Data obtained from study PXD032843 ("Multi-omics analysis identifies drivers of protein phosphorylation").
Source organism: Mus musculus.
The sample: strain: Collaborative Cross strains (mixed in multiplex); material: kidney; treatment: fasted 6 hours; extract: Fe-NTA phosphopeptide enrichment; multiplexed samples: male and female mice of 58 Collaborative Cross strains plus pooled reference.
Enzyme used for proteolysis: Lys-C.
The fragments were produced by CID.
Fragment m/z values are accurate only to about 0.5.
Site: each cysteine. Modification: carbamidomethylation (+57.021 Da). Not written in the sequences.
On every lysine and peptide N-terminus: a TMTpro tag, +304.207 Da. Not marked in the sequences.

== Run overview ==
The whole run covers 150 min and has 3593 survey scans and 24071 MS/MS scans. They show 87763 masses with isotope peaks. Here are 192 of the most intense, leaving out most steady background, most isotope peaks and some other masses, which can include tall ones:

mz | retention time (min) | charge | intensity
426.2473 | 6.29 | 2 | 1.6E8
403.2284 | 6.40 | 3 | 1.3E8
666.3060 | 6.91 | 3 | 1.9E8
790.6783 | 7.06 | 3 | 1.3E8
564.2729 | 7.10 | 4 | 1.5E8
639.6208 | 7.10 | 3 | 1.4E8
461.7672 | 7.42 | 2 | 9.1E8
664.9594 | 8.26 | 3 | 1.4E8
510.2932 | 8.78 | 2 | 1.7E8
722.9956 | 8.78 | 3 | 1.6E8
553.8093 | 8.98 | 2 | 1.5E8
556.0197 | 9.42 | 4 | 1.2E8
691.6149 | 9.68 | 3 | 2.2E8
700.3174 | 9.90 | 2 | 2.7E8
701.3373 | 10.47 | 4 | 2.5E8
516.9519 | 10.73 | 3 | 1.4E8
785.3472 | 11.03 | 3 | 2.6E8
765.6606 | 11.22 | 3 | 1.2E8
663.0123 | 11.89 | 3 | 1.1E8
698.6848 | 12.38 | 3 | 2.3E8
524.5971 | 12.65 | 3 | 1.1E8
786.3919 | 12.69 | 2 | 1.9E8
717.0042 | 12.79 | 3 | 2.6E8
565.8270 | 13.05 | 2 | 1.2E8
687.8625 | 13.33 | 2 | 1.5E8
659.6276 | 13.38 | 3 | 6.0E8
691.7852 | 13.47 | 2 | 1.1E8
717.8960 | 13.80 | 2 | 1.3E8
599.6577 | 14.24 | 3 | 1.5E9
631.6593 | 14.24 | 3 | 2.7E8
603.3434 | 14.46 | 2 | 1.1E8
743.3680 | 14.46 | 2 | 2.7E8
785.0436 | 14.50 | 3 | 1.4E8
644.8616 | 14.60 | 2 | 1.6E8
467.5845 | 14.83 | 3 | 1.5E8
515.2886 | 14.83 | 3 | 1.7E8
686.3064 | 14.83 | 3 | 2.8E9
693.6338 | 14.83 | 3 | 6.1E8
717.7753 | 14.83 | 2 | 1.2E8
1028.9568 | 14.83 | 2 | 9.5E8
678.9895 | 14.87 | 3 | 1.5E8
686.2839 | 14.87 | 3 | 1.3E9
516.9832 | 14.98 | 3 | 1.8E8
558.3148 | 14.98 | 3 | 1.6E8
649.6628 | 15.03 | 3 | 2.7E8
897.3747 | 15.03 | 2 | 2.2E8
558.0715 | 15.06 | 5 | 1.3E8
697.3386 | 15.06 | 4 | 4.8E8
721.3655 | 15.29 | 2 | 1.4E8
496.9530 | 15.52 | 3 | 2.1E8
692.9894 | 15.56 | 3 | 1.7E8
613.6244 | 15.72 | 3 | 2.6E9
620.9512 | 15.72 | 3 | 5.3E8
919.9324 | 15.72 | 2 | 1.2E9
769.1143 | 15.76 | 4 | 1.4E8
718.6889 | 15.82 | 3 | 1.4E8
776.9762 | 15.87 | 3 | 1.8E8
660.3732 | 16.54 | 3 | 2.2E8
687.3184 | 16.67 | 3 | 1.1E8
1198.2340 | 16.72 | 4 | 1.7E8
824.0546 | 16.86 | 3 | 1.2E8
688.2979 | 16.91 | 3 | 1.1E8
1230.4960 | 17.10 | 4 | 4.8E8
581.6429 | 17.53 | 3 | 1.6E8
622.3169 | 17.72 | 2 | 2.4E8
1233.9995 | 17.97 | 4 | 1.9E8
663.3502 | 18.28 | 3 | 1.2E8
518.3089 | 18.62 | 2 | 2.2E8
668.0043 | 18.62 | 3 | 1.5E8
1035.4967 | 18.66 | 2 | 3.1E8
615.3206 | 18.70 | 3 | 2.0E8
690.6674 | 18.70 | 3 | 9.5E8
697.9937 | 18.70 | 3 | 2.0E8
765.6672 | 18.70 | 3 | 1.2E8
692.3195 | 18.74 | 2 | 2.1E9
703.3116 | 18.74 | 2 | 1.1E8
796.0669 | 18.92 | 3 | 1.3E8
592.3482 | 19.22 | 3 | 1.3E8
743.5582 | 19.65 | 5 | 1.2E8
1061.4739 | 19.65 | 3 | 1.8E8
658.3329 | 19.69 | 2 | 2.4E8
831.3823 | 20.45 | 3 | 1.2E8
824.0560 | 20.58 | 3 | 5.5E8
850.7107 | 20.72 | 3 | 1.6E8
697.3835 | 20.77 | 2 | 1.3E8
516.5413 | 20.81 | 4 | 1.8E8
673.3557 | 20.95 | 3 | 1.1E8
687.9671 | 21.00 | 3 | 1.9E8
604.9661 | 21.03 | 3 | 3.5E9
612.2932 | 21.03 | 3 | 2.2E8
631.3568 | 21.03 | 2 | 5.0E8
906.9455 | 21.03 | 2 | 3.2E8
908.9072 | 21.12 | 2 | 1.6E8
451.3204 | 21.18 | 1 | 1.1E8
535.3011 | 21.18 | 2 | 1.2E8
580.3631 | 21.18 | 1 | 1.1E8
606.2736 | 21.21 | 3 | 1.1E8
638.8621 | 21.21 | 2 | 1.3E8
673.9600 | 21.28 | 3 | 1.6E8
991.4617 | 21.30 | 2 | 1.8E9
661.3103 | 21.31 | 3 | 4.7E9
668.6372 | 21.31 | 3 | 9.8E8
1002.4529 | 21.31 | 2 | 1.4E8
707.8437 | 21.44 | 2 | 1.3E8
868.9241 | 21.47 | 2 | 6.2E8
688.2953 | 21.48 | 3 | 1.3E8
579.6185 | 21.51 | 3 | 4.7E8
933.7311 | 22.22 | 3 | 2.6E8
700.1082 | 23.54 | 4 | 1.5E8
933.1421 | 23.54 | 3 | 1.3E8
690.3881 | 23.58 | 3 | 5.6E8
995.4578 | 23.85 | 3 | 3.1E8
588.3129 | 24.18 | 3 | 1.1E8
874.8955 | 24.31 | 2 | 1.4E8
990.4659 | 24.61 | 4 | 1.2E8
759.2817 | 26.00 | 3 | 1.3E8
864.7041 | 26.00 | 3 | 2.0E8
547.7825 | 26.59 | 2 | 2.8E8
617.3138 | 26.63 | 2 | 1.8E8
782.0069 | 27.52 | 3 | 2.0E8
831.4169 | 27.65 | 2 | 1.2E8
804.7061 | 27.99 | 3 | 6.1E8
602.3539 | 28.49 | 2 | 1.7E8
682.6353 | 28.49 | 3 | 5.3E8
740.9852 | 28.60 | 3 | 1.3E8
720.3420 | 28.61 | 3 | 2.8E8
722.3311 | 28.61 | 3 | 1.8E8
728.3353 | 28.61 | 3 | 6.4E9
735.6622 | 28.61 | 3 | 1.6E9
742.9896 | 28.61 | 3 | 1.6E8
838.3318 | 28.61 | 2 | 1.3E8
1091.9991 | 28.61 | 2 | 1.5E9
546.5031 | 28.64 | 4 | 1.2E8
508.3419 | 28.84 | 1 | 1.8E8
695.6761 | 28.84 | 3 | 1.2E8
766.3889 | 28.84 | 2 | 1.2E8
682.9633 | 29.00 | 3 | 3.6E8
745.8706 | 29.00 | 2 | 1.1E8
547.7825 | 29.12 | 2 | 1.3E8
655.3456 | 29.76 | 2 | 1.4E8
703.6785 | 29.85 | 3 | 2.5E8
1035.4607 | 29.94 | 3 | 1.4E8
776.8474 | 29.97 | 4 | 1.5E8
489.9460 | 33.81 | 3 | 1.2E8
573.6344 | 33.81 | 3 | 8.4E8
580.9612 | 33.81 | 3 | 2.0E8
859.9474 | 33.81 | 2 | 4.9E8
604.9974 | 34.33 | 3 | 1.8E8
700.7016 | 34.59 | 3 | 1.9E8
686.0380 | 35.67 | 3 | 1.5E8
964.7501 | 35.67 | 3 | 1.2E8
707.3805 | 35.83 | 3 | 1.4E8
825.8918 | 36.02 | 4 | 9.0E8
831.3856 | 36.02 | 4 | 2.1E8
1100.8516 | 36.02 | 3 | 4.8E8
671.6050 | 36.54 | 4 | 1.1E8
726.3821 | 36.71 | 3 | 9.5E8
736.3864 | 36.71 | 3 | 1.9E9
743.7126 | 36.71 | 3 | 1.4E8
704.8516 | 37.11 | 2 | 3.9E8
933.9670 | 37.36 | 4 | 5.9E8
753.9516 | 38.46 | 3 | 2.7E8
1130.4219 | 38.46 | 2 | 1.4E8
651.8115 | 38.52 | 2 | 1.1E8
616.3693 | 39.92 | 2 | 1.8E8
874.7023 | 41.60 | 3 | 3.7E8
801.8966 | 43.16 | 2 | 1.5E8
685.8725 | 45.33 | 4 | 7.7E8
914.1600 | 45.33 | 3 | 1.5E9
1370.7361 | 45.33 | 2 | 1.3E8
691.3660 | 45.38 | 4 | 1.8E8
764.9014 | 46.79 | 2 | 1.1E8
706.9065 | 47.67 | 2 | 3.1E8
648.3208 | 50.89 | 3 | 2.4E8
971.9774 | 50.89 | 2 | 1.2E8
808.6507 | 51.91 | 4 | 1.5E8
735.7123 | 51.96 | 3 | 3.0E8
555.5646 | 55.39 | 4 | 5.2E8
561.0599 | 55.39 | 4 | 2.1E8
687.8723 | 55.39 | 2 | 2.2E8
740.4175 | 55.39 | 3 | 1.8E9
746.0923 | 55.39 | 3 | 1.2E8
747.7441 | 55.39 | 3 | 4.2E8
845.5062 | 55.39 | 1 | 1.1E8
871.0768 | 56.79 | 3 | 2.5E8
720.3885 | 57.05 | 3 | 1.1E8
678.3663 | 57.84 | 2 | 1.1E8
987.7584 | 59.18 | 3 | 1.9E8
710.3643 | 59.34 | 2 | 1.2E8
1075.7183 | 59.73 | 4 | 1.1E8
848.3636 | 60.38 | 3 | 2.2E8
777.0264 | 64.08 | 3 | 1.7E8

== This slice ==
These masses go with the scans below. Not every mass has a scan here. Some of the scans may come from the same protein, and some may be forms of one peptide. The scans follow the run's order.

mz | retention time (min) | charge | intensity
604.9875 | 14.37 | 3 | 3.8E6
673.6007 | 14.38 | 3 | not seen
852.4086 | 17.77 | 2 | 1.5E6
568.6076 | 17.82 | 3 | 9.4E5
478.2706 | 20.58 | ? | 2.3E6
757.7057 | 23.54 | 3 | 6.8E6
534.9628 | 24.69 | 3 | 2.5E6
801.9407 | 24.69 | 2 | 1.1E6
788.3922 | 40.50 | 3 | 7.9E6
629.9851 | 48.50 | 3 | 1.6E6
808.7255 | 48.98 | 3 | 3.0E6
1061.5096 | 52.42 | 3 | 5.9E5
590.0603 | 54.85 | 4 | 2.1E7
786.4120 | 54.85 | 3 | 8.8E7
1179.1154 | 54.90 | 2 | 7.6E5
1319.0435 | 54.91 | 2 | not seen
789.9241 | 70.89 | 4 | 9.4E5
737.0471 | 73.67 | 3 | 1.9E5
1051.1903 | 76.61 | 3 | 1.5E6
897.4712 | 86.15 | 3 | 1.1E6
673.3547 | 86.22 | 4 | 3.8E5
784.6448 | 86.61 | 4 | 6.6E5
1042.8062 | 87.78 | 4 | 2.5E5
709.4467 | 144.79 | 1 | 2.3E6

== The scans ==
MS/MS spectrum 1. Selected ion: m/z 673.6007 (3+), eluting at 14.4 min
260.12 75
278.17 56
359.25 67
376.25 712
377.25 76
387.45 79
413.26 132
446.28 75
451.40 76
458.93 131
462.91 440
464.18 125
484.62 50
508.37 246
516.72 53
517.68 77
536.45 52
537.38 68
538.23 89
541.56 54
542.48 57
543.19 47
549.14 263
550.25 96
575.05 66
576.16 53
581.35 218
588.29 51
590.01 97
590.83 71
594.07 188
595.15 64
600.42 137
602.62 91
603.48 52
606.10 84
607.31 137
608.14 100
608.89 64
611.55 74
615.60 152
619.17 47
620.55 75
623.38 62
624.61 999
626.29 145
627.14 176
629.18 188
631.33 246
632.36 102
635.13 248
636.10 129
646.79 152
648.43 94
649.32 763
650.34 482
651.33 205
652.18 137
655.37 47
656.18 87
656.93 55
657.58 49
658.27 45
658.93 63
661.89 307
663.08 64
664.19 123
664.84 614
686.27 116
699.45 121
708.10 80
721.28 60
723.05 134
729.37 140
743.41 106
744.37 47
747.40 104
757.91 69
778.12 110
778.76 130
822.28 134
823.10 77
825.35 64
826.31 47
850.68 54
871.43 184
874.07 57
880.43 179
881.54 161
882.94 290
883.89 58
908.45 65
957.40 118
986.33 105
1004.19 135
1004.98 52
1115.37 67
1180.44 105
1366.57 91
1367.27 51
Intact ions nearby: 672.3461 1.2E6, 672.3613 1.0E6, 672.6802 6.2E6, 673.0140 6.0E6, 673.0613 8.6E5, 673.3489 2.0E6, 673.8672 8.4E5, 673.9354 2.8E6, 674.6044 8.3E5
Ion assignments:
mz,ion
376.25,b1
664.84,b10-H3PO4^2
871.43,b13^2
729.37,b11-H3PO4^2
607.31,b9-H3PO4^2
1004.19,y9
778.76,b11^2
464.18,y5
699.45,b4
957.40,b15^2
656.18,b9^2
708.10,y7
377.25,b1 M+1
260.12,y3-H2O
757.91,b12-H3PO4^2
908.45,b15-H3PO4^2
278.17,y3
Putative peptide: APPEGCVS(ph)EDEGEGDS
Assignment confidence: 90%

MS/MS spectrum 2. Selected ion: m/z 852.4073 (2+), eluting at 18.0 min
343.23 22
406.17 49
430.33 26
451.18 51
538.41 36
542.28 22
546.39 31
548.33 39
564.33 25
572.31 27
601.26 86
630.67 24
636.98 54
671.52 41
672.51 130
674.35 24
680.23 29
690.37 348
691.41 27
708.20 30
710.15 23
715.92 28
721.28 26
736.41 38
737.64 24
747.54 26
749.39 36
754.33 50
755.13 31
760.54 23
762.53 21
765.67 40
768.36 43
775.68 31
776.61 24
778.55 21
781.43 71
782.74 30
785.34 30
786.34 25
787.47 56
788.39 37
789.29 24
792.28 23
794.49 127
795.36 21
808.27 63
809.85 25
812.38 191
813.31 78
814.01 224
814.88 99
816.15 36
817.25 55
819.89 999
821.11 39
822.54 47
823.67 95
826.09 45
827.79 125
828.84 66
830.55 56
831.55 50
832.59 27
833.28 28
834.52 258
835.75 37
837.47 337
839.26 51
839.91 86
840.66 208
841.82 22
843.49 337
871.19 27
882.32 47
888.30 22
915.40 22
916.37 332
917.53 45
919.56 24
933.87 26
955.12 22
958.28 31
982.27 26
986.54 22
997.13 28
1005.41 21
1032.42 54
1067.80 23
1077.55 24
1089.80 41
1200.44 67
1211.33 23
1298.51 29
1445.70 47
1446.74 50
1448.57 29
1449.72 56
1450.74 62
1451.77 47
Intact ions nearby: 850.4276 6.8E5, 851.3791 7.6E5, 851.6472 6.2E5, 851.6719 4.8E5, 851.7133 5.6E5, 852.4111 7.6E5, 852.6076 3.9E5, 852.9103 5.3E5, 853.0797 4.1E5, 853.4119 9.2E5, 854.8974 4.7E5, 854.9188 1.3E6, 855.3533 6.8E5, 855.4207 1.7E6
Ion assignments:
mz,ion
819.89,y8
690.37,b5-H3PO4
843.49,precursor-H2O^2
916.37,y9
672.51,y7
601.26,y6
787.47,b6-H3PO4
1032.42,b7
406.17,b1
917.53,y9 M+1
546.39,b3-H2O
1298.51,y13
691.41,b5-H3PO4 M+1
430.33,y4
564.33,b3
343.23,y3
Putative peptide: TGTGS(ph)PFAGNSPAR
Assignment confidence: 98%

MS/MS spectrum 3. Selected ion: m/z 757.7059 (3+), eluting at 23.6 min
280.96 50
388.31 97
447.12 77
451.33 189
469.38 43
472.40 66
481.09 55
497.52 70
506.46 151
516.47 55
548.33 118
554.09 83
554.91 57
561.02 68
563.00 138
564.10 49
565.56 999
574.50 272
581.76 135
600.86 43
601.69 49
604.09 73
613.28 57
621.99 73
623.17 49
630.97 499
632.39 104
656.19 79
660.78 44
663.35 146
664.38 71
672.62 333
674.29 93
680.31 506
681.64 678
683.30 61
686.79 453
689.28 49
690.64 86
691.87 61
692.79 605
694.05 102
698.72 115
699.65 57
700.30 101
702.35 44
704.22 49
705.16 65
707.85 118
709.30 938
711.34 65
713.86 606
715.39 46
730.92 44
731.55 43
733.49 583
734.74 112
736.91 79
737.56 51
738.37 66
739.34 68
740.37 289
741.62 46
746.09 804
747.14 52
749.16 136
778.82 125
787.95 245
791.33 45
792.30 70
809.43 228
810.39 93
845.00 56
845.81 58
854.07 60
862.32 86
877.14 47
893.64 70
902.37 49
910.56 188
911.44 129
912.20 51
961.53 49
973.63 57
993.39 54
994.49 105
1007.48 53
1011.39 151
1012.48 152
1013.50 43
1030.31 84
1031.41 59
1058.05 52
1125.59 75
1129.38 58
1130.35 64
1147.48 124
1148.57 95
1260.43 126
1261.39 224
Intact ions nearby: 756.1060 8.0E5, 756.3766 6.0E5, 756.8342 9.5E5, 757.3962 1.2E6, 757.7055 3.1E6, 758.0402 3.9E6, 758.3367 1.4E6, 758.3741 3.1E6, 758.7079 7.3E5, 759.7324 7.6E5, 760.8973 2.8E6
Ion assignments:
mz,ion
565.56,y2
681.64,b10^2
680.31,y3
630.97,b9^2
672.62,b10-H2O^2
574.50,b8^2
809.43,y4
451.33,y1
910.56,y5
506.46,y6^2 or b2
1011.39,y6
663.35,y3-NH3
563.00,y7^2
581.76,b9-H3PO4^2
911.44,y5 M+1
1260.43,b9
1147.48,b8
548.33,y2-NH3
994.49,y6-NH3
632.39,b10-H3PO4^2
1148.57,b8 M+1
810.39,y4 M+1
862.32,b14-H3PO4^2
664.38,y3-NH3 M+1
961.53,b6
689.28,b4-H3PO4
Putative peptide: SNS(ph)NSSSVITTEDNK
Assignment confidence: 50%
Next best: S(ph)NSNSSSVITTEDNK, 20%; SNSNS(ph)SSVITTEDNK, 15%; SNSNSS(ph)SVITTEDNK, 10%
Same sequence; the site is what is uncertain.

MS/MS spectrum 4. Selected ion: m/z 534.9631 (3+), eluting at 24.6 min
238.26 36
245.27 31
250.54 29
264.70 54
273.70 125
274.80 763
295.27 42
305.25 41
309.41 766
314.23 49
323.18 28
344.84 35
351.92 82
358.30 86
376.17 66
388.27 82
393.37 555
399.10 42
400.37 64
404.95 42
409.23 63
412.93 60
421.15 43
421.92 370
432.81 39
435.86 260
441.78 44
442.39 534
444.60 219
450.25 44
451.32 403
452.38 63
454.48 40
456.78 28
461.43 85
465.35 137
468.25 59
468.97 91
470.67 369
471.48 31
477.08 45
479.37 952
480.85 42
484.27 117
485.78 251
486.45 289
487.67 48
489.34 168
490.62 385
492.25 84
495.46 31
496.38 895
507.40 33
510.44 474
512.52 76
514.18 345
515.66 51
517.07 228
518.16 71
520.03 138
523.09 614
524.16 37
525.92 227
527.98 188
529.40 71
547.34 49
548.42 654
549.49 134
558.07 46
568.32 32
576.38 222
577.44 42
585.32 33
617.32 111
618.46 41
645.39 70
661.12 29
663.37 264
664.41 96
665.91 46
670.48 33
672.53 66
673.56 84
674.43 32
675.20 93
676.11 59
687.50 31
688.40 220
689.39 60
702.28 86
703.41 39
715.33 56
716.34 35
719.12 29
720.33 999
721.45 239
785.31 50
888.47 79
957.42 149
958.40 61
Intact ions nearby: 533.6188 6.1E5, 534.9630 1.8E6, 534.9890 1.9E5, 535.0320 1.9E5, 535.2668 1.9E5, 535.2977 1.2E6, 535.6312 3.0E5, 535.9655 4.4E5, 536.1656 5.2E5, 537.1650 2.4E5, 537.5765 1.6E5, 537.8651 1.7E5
Ion assignments:
mz,ion
720.33,b5
479.37,b8-H3PO4^2
309.41,y3-H3PO4^2
274.80,y2^2
548.42,y2
393.37,y5-H3PO4^2
442.39,y5^2
451.32,y1
421.92,y6-H3PO4^2
470.67,y6^2
514.18,y7^2
663.37,b4
435.86,b7-H2O^2
721.45,b5 M+1
576.38,b3
688.40,y4-H3PO4
527.98,b9-H3PO4^2
489.34,b2
465.35,y7-H3PO4^2
549.49,y2 M+1
617.32,y3-H3PO4
664.41,b4 M+1
358.30,y3^2
461.43,a2
351.92,b5-H2O^2
888.47,b7
645.39,b4-H2O
376.17,b1
452.38,y1 M+1
689.39,y4-H3PO4 M+1
715.33,y3
577.44,b3 M+1
618.46,y3-H3PO4 M+1
Putative peptide: ALSSGPAS(ph)PK
Assignment confidence: 90%

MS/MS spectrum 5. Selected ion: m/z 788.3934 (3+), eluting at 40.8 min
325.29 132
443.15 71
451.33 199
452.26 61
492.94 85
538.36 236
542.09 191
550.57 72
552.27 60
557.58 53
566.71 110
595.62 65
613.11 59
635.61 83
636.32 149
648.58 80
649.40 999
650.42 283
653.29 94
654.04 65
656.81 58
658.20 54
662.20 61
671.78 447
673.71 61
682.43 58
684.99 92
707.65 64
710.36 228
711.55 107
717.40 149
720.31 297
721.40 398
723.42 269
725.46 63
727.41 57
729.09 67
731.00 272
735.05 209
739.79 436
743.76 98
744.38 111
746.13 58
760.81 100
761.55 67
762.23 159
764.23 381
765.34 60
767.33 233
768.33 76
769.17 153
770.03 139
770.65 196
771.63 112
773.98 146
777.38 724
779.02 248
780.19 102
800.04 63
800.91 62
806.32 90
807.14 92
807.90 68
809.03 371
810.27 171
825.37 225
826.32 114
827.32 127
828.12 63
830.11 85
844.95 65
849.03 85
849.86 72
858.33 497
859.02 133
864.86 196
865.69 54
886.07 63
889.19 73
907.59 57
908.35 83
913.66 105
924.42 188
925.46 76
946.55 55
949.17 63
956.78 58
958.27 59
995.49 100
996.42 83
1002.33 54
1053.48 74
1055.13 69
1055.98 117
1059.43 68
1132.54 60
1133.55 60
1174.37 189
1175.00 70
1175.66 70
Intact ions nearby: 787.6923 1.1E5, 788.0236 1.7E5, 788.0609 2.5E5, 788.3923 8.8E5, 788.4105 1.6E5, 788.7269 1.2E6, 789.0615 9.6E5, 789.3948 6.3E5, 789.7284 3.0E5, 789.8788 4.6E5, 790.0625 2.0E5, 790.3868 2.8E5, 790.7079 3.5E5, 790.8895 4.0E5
Ion assignments:
mz,ion
671.78,b10-H3PO4^2
720.31,b10^2
538.36,y2
710.36,y4
825.37,y5
451.33,y1
924.42,y6
636.32,y3-NH3 or b9-H3PO4^2
717.40,y11^2
773.98,y12^2
827.32,b12^2
826.32,y5 M+1
566.71,y8^2
711.55,y4 M+1
913.66,b14^2 or y14-NH3^2
995.49,y7
760.81,b11-H2O^2
653.29,y3
807.14,b13-H3PO4^2
684.99,b9^2
925.46,y6 M+1
452.26,y1 M+1
1132.54,y8
Putative peptide: SEES(ph)LTSLHAVDGDSK
Assignment confidence: 85%
Next best: S(ph)EESLTSLHAVDGDSK, 10%
Same sequence; the site is what is uncertain.

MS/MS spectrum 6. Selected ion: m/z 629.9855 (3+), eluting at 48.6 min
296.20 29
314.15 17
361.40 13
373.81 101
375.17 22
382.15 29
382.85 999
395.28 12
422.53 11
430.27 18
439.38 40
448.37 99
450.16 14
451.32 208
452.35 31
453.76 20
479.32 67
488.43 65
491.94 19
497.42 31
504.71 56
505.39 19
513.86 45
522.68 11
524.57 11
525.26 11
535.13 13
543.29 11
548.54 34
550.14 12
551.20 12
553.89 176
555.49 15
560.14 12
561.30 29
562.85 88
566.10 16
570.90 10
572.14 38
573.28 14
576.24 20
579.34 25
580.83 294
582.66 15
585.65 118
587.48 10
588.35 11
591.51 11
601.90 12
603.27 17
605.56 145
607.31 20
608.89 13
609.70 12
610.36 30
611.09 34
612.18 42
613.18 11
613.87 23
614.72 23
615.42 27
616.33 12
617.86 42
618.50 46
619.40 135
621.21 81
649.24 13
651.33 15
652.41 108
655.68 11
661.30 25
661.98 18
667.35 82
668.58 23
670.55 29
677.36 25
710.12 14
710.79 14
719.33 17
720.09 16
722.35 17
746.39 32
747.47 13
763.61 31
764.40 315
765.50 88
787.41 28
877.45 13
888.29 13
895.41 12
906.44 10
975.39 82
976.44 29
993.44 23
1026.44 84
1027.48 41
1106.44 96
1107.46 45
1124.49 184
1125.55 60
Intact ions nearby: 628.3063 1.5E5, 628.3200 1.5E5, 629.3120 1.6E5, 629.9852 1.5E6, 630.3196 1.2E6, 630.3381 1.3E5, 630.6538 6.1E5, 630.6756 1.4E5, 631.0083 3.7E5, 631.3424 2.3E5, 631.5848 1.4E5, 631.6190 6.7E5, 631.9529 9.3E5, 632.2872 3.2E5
Ion assignments:
mz,ion
382.85,y4^2
764.40,y4
451.32,y1
1124.49,b7
553.89,b7-H2O^2
448.37,y5^2 or b6-H3PO4^2
1106.44,b7-H2O
562.85,b7^2
765.50,y4 M+1
1026.44,b7-H3PO4
975.39,b6-H2O
667.35,y3
1125.55,b7 M+1
1107.46,b7-H2O M+1
513.86,b7-H3PO4^2
1027.48,b7-H3PO4 M+1
746.39,y4-H2O
452.35,y1 M+1
497.42,b6^2
670.55,b10-H3PO4^2
976.44,b6-H2O M+1
993.44,b6
747.47,y4-H2O M+1
Putative peptide: TVS(ph)FSSMPSEK
Assignment confidence: 80%
Next best: T(ph)VSFSSMPSEK, 15%
Same sequence; the site is what is uncertain.

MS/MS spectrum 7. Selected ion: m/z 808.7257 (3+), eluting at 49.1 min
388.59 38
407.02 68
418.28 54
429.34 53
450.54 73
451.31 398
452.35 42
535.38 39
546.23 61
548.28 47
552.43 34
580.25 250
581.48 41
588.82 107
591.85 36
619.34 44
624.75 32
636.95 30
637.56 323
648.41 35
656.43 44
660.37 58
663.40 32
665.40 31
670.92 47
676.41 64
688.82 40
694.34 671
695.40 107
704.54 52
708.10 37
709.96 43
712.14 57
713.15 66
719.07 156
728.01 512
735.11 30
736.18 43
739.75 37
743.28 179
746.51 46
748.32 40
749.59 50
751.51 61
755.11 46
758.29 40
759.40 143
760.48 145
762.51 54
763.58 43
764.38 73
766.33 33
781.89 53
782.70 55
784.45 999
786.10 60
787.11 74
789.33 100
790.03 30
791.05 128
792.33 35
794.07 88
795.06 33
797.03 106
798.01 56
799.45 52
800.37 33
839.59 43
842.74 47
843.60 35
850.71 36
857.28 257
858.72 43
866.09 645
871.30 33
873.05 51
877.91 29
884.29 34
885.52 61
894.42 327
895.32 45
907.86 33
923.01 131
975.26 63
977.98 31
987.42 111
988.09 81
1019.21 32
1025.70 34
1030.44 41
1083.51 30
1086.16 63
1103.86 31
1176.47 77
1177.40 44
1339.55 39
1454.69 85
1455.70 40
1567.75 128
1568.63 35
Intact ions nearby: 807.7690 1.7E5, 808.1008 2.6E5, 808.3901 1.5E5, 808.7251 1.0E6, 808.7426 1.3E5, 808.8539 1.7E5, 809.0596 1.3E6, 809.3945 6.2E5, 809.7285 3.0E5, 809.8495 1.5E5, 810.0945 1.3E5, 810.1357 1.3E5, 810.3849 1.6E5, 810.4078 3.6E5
Ion assignments:
mz,ion
784.45,b10^2
694.34,y4
866.09,b11^2
728.01,b9^2
451.31,y1
894.42,b12^2
637.56,y3
580.25,y2
743.28,b4-H2O
719.07,b9-H2O^2
923.01,b13^2
1567.75,b10
987.42,b14^2
588.82,b7^2
695.40,y4 M+1
1454.69,b9
1176.47,b7
676.41,y4-H2O
546.23,b2
660.37,b3
418.28,b1
746.51,y9^2
619.34,y3-H2O
1177.40,b7 M+1
452.35,y1 M+1
1455.70,b9 M+1
1339.55,b8
1568.63,b10 M+1
624.75,y8^2
Putative peptide: IQNTGDY(ph)YDLYGGEK
Assignment confidence: 85%
Next best: IQNT(ph)GDYYDLYGGEK, 10%
Same sequence; the site is what is uncertain.

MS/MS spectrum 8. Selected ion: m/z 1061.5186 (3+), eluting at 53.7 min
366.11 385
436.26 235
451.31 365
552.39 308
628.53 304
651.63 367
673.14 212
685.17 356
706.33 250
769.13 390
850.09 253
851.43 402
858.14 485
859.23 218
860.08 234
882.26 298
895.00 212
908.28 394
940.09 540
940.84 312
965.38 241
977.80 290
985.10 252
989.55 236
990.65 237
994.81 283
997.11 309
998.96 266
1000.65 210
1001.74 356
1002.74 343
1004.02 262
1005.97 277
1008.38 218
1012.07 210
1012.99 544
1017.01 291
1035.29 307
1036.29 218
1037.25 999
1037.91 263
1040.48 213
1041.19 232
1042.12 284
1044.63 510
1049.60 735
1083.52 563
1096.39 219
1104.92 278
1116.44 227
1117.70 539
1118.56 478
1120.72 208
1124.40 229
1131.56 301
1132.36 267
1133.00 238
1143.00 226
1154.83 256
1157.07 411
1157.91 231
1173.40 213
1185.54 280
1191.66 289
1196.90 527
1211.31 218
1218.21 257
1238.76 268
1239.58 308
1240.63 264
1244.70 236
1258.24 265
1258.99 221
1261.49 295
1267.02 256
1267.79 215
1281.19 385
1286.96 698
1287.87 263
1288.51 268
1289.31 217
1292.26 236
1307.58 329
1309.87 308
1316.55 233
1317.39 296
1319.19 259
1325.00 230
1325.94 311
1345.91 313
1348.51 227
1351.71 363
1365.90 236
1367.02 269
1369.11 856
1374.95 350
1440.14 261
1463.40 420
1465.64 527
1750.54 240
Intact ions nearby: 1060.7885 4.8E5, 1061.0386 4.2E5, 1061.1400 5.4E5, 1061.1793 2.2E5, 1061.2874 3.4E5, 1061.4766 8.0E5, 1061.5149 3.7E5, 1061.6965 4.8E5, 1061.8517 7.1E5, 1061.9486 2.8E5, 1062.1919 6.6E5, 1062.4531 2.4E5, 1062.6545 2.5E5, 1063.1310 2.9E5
Ion assignments:
mz,ion
1083.52,b17^2
1117.70,b18-H3PO4^2
1465.64,b10
851.43,y5
908.28,y14^2
451.31,y1
1351.71,b9-NH3
1325.94,y21^2
628.53,b8^2
436.26,b1
1116.44,y7-NH3
1040.48,y17-H3PO4^2
Putative peptide: MPETNQLHLPNPSSQADS(ph)PSSEK
Assignment confidence: 95%

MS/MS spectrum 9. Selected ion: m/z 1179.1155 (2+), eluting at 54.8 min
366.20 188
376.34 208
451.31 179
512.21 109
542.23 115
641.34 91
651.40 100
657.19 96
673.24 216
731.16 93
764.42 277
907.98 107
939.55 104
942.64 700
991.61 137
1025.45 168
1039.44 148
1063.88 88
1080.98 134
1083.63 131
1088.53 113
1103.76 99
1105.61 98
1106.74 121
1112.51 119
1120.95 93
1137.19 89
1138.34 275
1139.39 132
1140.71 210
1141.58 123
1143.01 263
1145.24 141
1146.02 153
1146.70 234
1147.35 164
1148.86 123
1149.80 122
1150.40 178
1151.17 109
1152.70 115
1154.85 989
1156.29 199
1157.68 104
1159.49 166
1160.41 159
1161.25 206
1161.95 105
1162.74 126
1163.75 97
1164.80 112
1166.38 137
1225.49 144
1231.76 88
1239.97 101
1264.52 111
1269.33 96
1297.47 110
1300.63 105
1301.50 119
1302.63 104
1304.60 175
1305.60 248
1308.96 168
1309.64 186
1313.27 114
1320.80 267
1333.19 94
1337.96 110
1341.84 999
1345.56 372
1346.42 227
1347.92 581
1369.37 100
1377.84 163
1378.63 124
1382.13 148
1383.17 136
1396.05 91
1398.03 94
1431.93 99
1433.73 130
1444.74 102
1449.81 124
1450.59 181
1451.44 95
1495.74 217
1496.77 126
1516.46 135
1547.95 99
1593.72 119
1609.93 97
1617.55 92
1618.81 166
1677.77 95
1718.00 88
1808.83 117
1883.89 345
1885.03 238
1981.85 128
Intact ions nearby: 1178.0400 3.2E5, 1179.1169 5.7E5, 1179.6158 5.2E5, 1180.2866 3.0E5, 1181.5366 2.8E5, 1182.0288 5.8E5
Ion assignments:
mz,ion
942.64,y15-H3PO4^2
1883.89,y15-H3PO4
1320.80,y9
1885.03,y14
1495.74,b12-H3PO4
376.34,b1
451.31,y1
1618.81,y12
991.61,y15^2
1083.63,b9-H3PO4
1433.73,y10
1496.77,b12-H3PO4 M+1
1593.72,b12
1300.63,b10-H2O
939.55,b7-H3PO4
1547.95,y11
1718.00,y13
Putative peptide: APS(ph)VANIGSHCDLSLK
Assignment confidence: 99%

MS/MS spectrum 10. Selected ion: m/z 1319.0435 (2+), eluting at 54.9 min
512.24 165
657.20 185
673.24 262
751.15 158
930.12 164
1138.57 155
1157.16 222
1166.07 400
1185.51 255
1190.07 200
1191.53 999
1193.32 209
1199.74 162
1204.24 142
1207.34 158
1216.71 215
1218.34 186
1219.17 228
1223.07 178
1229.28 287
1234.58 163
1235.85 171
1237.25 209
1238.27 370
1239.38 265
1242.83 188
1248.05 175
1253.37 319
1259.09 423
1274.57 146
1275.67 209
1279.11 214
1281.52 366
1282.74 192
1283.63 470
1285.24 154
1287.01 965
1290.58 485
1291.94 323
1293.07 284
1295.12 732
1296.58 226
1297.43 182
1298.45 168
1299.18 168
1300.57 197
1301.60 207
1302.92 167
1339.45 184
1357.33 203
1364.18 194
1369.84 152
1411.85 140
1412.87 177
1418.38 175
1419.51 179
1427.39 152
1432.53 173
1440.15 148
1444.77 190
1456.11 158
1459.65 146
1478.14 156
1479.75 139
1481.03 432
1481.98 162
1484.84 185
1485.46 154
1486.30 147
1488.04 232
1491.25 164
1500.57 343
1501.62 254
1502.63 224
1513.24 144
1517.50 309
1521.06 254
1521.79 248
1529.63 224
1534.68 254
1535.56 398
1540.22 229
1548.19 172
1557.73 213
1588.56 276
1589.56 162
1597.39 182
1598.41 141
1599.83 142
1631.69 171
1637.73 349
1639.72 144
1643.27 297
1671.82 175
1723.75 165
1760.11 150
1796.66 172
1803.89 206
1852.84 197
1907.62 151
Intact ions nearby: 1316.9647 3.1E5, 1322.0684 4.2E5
Ion assignments: none made
Putative peptide: none found

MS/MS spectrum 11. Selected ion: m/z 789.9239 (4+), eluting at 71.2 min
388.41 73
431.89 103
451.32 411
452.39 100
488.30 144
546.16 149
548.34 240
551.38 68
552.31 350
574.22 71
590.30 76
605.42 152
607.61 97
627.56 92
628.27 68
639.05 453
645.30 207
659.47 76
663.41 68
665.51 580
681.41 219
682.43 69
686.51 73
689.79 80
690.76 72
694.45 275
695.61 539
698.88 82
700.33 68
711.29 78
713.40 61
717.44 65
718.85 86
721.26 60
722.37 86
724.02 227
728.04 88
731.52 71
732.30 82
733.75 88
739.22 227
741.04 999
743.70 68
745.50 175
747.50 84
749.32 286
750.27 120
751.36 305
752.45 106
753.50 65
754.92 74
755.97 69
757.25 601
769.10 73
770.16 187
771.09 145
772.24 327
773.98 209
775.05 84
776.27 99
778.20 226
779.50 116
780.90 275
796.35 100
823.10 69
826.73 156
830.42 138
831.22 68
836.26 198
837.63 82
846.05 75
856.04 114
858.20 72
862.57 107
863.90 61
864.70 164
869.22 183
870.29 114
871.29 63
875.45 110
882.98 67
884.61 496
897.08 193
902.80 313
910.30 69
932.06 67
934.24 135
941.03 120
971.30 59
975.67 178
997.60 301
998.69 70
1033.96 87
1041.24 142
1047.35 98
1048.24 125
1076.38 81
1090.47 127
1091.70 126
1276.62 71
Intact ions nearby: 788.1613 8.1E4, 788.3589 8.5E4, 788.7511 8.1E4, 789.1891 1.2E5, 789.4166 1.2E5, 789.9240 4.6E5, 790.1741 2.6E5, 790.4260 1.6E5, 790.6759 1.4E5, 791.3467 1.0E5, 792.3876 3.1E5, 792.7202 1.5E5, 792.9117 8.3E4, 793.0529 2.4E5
Ion assignments:
mz,ion
695.61,b10^2
884.61,y10^2
639.05,b9^2
451.32,y1
552.31,y2
772.24,b12-H2O^2
997.60,b13^2
749.32,b4
724.02,b11^2
681.41,y3
975.67,b6
1041.24,b14^2
1090.47,b7
750.27,b4 M+1
941.03,y11^2
856.04,y9^2
862.57,b5
452.39,y1 M+1
796.35,y4
1033.96,y13^2
1076.38,y6
682.43,y3 M+1
663.41,y3-H2O
Putative peptide: TTEILLDGEIGDKSS(ph)LDETK
Assignment confidence: 75%
Next best: TTEILLDGEIGDKS(ph)SLDETK, 25%
Same sequence; the site is what is uncertain.

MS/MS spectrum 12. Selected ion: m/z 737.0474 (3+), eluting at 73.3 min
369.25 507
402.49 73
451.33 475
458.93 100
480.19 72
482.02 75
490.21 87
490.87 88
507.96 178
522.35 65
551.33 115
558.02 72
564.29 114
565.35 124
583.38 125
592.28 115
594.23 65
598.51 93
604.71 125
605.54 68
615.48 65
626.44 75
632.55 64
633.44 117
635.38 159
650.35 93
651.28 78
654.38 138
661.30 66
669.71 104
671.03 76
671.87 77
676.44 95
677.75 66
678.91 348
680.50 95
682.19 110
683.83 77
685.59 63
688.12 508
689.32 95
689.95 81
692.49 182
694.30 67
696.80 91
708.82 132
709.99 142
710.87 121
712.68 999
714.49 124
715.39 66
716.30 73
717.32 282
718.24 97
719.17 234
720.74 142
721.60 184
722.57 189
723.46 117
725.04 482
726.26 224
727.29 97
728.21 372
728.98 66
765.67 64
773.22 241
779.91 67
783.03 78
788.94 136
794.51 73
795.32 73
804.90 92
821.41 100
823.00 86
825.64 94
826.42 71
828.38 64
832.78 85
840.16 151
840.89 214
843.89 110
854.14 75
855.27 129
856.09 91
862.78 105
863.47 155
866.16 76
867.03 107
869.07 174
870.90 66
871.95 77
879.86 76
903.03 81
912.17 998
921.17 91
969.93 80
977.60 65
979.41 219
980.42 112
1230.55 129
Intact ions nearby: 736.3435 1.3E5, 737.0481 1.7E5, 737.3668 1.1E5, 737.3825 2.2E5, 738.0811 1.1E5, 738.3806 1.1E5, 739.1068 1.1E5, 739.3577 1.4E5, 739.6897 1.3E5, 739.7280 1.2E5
Ion assignments:
mz,ion
912.17,b14-H2O^2
369.25,y3
451.33,b5^2
979.41,y9
1230.55,b8
583.38,y5
565.35,y5-H2O
551.33,b2-H2O or b7^2
980.42,y9 M+1
598.51,y11^2
921.17,b14^2
490.21,y9^2
671.87,b10-H3PO4^2
871.95,b14-H3PO4^2
615.48,b9-H3PO4^2
Putative peptide: S(ph)PSMNISEPISVTLPPR
Assignment confidence: 55%
Next best: SPS(ph)MNISEPISVTLPPR, 30%
Same sequence; the site is what is uncertain.

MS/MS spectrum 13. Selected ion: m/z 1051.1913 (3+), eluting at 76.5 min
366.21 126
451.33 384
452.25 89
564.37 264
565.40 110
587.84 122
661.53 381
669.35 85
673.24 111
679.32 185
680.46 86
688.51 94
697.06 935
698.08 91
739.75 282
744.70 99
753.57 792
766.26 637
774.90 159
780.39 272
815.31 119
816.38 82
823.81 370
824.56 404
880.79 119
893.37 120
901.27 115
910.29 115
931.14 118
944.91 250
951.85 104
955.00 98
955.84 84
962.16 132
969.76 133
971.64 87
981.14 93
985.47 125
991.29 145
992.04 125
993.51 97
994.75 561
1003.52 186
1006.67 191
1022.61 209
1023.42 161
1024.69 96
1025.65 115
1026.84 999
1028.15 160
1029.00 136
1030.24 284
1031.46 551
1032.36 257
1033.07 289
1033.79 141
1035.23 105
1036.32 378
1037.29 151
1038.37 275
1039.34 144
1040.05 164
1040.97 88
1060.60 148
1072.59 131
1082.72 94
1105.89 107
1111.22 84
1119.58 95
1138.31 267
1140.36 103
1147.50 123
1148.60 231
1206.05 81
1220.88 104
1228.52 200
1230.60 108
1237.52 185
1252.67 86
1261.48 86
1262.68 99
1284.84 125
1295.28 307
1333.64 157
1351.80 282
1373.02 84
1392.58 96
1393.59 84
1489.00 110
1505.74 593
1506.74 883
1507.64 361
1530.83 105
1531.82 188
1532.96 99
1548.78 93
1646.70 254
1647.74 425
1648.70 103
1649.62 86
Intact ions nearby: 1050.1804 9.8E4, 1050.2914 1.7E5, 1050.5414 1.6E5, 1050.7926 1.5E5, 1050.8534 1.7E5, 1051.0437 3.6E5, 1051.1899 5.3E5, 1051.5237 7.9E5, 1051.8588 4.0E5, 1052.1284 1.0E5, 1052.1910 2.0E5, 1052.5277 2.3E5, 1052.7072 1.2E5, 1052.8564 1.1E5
Ion assignments:
mz,ion
697.06,b9^2
753.57,b10^2
1505.74,b10
451.33,y1
661.53,b8^2
823.81,y12^2
780.39,y4
564.37,y2
1646.70,y12
1148.60,y8-H3PO4
679.32,y3
1333.64,y9
1060.60,y6 or b6
1147.50,y7
587.84,b7^2
893.37,y5
880.79,y13^2
910.29,b13^2
565.40,y2 M+1
1392.58,b9
452.25,y1 M+1
680.46,y3 M+1
669.35,b3
1393.59,b9 M+1
Putative peptide: HNLFEDNM(ox)ALPSESVSS(ph)LTDLK
Assignment confidence: 50%
Next best: HNLFEDNM(ox)ALPSESVS(ph)SLTDLK, 40%
Same sequence; the site is what is uncertain.

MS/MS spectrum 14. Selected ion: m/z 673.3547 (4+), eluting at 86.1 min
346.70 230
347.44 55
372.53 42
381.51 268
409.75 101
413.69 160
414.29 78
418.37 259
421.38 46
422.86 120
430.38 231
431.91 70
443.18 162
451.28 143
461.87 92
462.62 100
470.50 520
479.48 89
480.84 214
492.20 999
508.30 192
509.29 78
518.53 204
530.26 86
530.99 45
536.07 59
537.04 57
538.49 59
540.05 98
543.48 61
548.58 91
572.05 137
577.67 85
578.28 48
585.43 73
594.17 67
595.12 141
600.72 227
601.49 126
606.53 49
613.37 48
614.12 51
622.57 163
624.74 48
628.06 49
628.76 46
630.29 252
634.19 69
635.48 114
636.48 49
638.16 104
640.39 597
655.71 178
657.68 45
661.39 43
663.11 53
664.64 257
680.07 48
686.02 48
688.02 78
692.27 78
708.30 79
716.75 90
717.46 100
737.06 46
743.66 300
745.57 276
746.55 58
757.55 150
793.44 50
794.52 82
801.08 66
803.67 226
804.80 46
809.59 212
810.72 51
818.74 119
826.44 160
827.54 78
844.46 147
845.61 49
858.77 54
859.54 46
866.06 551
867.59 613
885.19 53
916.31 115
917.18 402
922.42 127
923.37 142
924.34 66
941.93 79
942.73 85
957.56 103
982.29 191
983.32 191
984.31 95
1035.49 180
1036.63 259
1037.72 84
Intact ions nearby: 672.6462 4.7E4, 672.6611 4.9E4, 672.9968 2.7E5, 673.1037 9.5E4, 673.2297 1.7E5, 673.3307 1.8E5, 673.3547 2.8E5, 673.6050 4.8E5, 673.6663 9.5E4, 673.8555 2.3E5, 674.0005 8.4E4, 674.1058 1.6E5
Ion assignments:
mz,ion
867.59,y13^2
866.06,b13^2
743.66,b11-H2O^2
418.37,b1
430.38,y5^2
803.67,y12^2
508.30,y2
826.44,b5-H2O
757.55,b4
844.46,b5
451.28,y1
957.56,b6
827.54,b5-H2O M+1
509.29,y2 M+1
845.61,b5 M+1
Putative peptide: IPEISIQDMTAQVTS(ph)PSGK
Assignment confidence: 98%

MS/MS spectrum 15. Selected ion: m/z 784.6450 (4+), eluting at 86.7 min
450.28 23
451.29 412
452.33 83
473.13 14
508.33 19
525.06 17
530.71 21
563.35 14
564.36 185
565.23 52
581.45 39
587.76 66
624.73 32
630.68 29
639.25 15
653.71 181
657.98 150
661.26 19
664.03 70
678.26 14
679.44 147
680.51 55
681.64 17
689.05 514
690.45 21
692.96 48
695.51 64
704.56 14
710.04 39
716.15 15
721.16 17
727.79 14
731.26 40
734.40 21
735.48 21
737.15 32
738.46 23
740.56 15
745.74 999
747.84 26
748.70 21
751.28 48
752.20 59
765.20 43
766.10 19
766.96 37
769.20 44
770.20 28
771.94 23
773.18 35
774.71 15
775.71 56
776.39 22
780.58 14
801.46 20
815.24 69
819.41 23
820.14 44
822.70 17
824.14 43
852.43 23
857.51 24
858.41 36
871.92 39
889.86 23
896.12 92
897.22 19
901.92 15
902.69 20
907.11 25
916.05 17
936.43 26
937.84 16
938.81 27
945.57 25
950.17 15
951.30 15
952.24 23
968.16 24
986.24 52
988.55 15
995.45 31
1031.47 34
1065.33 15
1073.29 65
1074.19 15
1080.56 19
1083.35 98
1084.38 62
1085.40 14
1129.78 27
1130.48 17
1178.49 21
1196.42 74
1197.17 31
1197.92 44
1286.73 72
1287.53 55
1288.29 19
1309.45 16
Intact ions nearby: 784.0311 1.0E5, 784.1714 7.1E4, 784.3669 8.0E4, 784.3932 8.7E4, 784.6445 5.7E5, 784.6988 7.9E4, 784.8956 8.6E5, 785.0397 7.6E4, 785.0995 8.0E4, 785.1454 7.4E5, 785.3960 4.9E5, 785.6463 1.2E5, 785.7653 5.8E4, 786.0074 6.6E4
Ion assignments:
mz,ion
745.74,b10^2
689.05,b9^2
451.29,y1
564.36,y2
653.71,b8^2
679.44,y3
452.33,y1 M+1
1073.29,b17-H3PO4^2
680.51,y3 M+1
565.23,y2 M+1
986.24,b15-H3PO4^2
1129.78,b18-H3PO4^2
936.43,b14-H3PO4^2
945.57,b5
Putative peptide: HNLFEDNMALPSES(ph)VSSLTDLK
Assignment confidence: 50%
Next best: HNLFEDNMALPSESVS(ph)SLTDLK, 30%; HNLFEDNMALPSESVSS(ph)LTDLK, 15%; HNLFEDNMALPS(ph)ESVSSLTDLK, 5%
Same sequence; the site is what is uncertain.

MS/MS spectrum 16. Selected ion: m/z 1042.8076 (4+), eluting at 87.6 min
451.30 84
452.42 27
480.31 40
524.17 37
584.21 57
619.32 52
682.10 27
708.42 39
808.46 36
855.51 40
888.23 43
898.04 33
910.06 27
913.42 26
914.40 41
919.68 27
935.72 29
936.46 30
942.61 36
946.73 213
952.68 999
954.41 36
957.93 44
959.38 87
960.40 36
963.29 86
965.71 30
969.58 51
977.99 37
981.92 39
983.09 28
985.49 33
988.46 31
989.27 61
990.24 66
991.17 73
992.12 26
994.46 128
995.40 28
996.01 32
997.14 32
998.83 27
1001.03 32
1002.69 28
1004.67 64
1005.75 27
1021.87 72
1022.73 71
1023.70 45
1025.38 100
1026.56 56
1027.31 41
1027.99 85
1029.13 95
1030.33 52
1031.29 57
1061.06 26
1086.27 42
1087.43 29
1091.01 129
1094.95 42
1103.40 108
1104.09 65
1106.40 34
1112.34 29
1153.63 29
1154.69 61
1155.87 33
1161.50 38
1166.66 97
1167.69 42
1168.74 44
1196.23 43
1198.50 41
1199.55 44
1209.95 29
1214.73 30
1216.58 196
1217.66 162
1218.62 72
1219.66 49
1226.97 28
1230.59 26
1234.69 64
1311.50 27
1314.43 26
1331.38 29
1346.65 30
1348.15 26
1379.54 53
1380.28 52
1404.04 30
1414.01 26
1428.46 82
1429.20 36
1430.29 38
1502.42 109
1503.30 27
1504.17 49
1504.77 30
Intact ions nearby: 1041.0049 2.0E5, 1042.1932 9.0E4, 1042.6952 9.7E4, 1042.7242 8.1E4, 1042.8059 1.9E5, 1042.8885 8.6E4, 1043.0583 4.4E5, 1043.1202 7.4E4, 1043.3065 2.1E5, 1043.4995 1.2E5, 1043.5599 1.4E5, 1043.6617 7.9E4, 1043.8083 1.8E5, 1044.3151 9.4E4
Ion assignments:
mz,ion
952.68,y25^3
1216.58,b11-H3PO4
1103.40,y18^2
1166.66,y8
959.38,b8
451.30,y1
619.32,b4
1167.69,y8 M+1
855.51,y5
708.42,y4
960.40,b8 M+1
452.42,y1 M+1
Putative peptide: ATAAPTAASST(ph)PPPEGATPQPGVHNLPVPTLFGTVK
Assignment confidence: 30%
Next best: ATAAPTAASS(ph)TPPPEGATPQPGVHNLPVPTLFGTVK, 20%; ATAAPTAASSTPPPEGAT(ph)PQPGVHNLPVPTLFGTVK, 20%; ATAAPTAAS(ph)STPPPEGATPQPGVHNLPVPTLFGTVK, 15%
Same sequence; the site is what is uncertain.

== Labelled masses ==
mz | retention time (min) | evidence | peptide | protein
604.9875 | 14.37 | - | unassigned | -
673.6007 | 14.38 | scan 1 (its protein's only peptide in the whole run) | APPEGCVS(ph)EDEGEGDS | Tbc1d2 (rests on one peptide)
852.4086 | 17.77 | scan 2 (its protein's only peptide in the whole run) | TGTGS(ph)PFAGNSPAR | Zc3h4 (rests on one peptide)
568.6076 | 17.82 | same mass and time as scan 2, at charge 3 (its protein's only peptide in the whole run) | TGTGS(ph)PFAGNSPAR | Zc3h4 (rests on one peptide)
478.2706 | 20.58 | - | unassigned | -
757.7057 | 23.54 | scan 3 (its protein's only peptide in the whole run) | SNS(ph)NSSSVITTEDNK (site uncertain) | Filip1l (rests on one peptide)
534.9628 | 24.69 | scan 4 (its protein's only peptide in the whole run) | ALSSGPAS(ph)PK | Cry2 (rests on one peptide)
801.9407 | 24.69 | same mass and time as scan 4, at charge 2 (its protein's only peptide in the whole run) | ALSSGPAS(ph)PK | Cry2 (rests on one peptide)
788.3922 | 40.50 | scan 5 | SEES(ph)LTSLHAVDGDSK (site uncertain) | Arhgap32
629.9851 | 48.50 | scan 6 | TVS(ph)FSSMPSEK (site uncertain) | Plcl1
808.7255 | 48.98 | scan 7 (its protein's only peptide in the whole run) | IQNTGDY(ph)YDLYGGEK (site uncertain) | Ptpn11 (rests on one peptide)
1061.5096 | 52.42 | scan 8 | MPETNQLHLPNPSSQADS(ph)PSSEK | Limch1
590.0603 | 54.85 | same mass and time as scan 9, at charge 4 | APS(ph)VANIGSHCDLSLK | Flna
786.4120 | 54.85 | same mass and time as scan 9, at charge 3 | APS(ph)VANIGSHCDLSLK | Flna
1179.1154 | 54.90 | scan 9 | APS(ph)VANIGSHCDLSLK | Flna
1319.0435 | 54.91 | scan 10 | unassigned | -
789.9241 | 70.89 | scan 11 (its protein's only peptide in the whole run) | TTEILLDGEIGDKSS(ph)LDETK (site uncertain) | Palm3 (rests on one peptide)
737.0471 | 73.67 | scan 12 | S(ph)PSMNISEPISVTLPPR (site uncertain) | Arhgap32
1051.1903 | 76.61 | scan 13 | HNLFEDNM(ox)ALPSESVSS(ph)LTDLK (site uncertain) | Niban1
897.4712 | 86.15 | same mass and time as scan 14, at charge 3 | IPEISIQDMTAQVTS(ph)PSGK | Flna
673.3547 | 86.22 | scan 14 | IPEISIQDMTAQVTS(ph)PSGK | Flna
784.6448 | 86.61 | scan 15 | HNLFEDNMALPSES(ph)VSSLTDLK (site uncertain) | Niban1
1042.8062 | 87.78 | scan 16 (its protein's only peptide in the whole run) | ATAAPTAASST(ph)PPPEGATPQPGVHNLPVPTLFGTVK (site uncertain) | Zc3h4 (rests on one peptide)
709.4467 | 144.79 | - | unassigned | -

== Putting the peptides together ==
- Scans 2 and 16: 2 peptides of Zinc finger CCCH domain-containing protein 4 (Zc3h4, Q6ZPZ3). These scans cover residues 1226-1261 and 1266-1279 of its 1304 residues.
- Scans 5 and 12: 2 peptides of Rho GTPase-activating protein 32 (Arhgap32, Q811P8). These scans cover residues 706-721 and 902-918 of its 2089 residues.
- Scans 9 and 14: 2 peptides of Filamin-A (Flna, Q8BTM8). These scans cover residues 2150-2184 of its 2647 residues.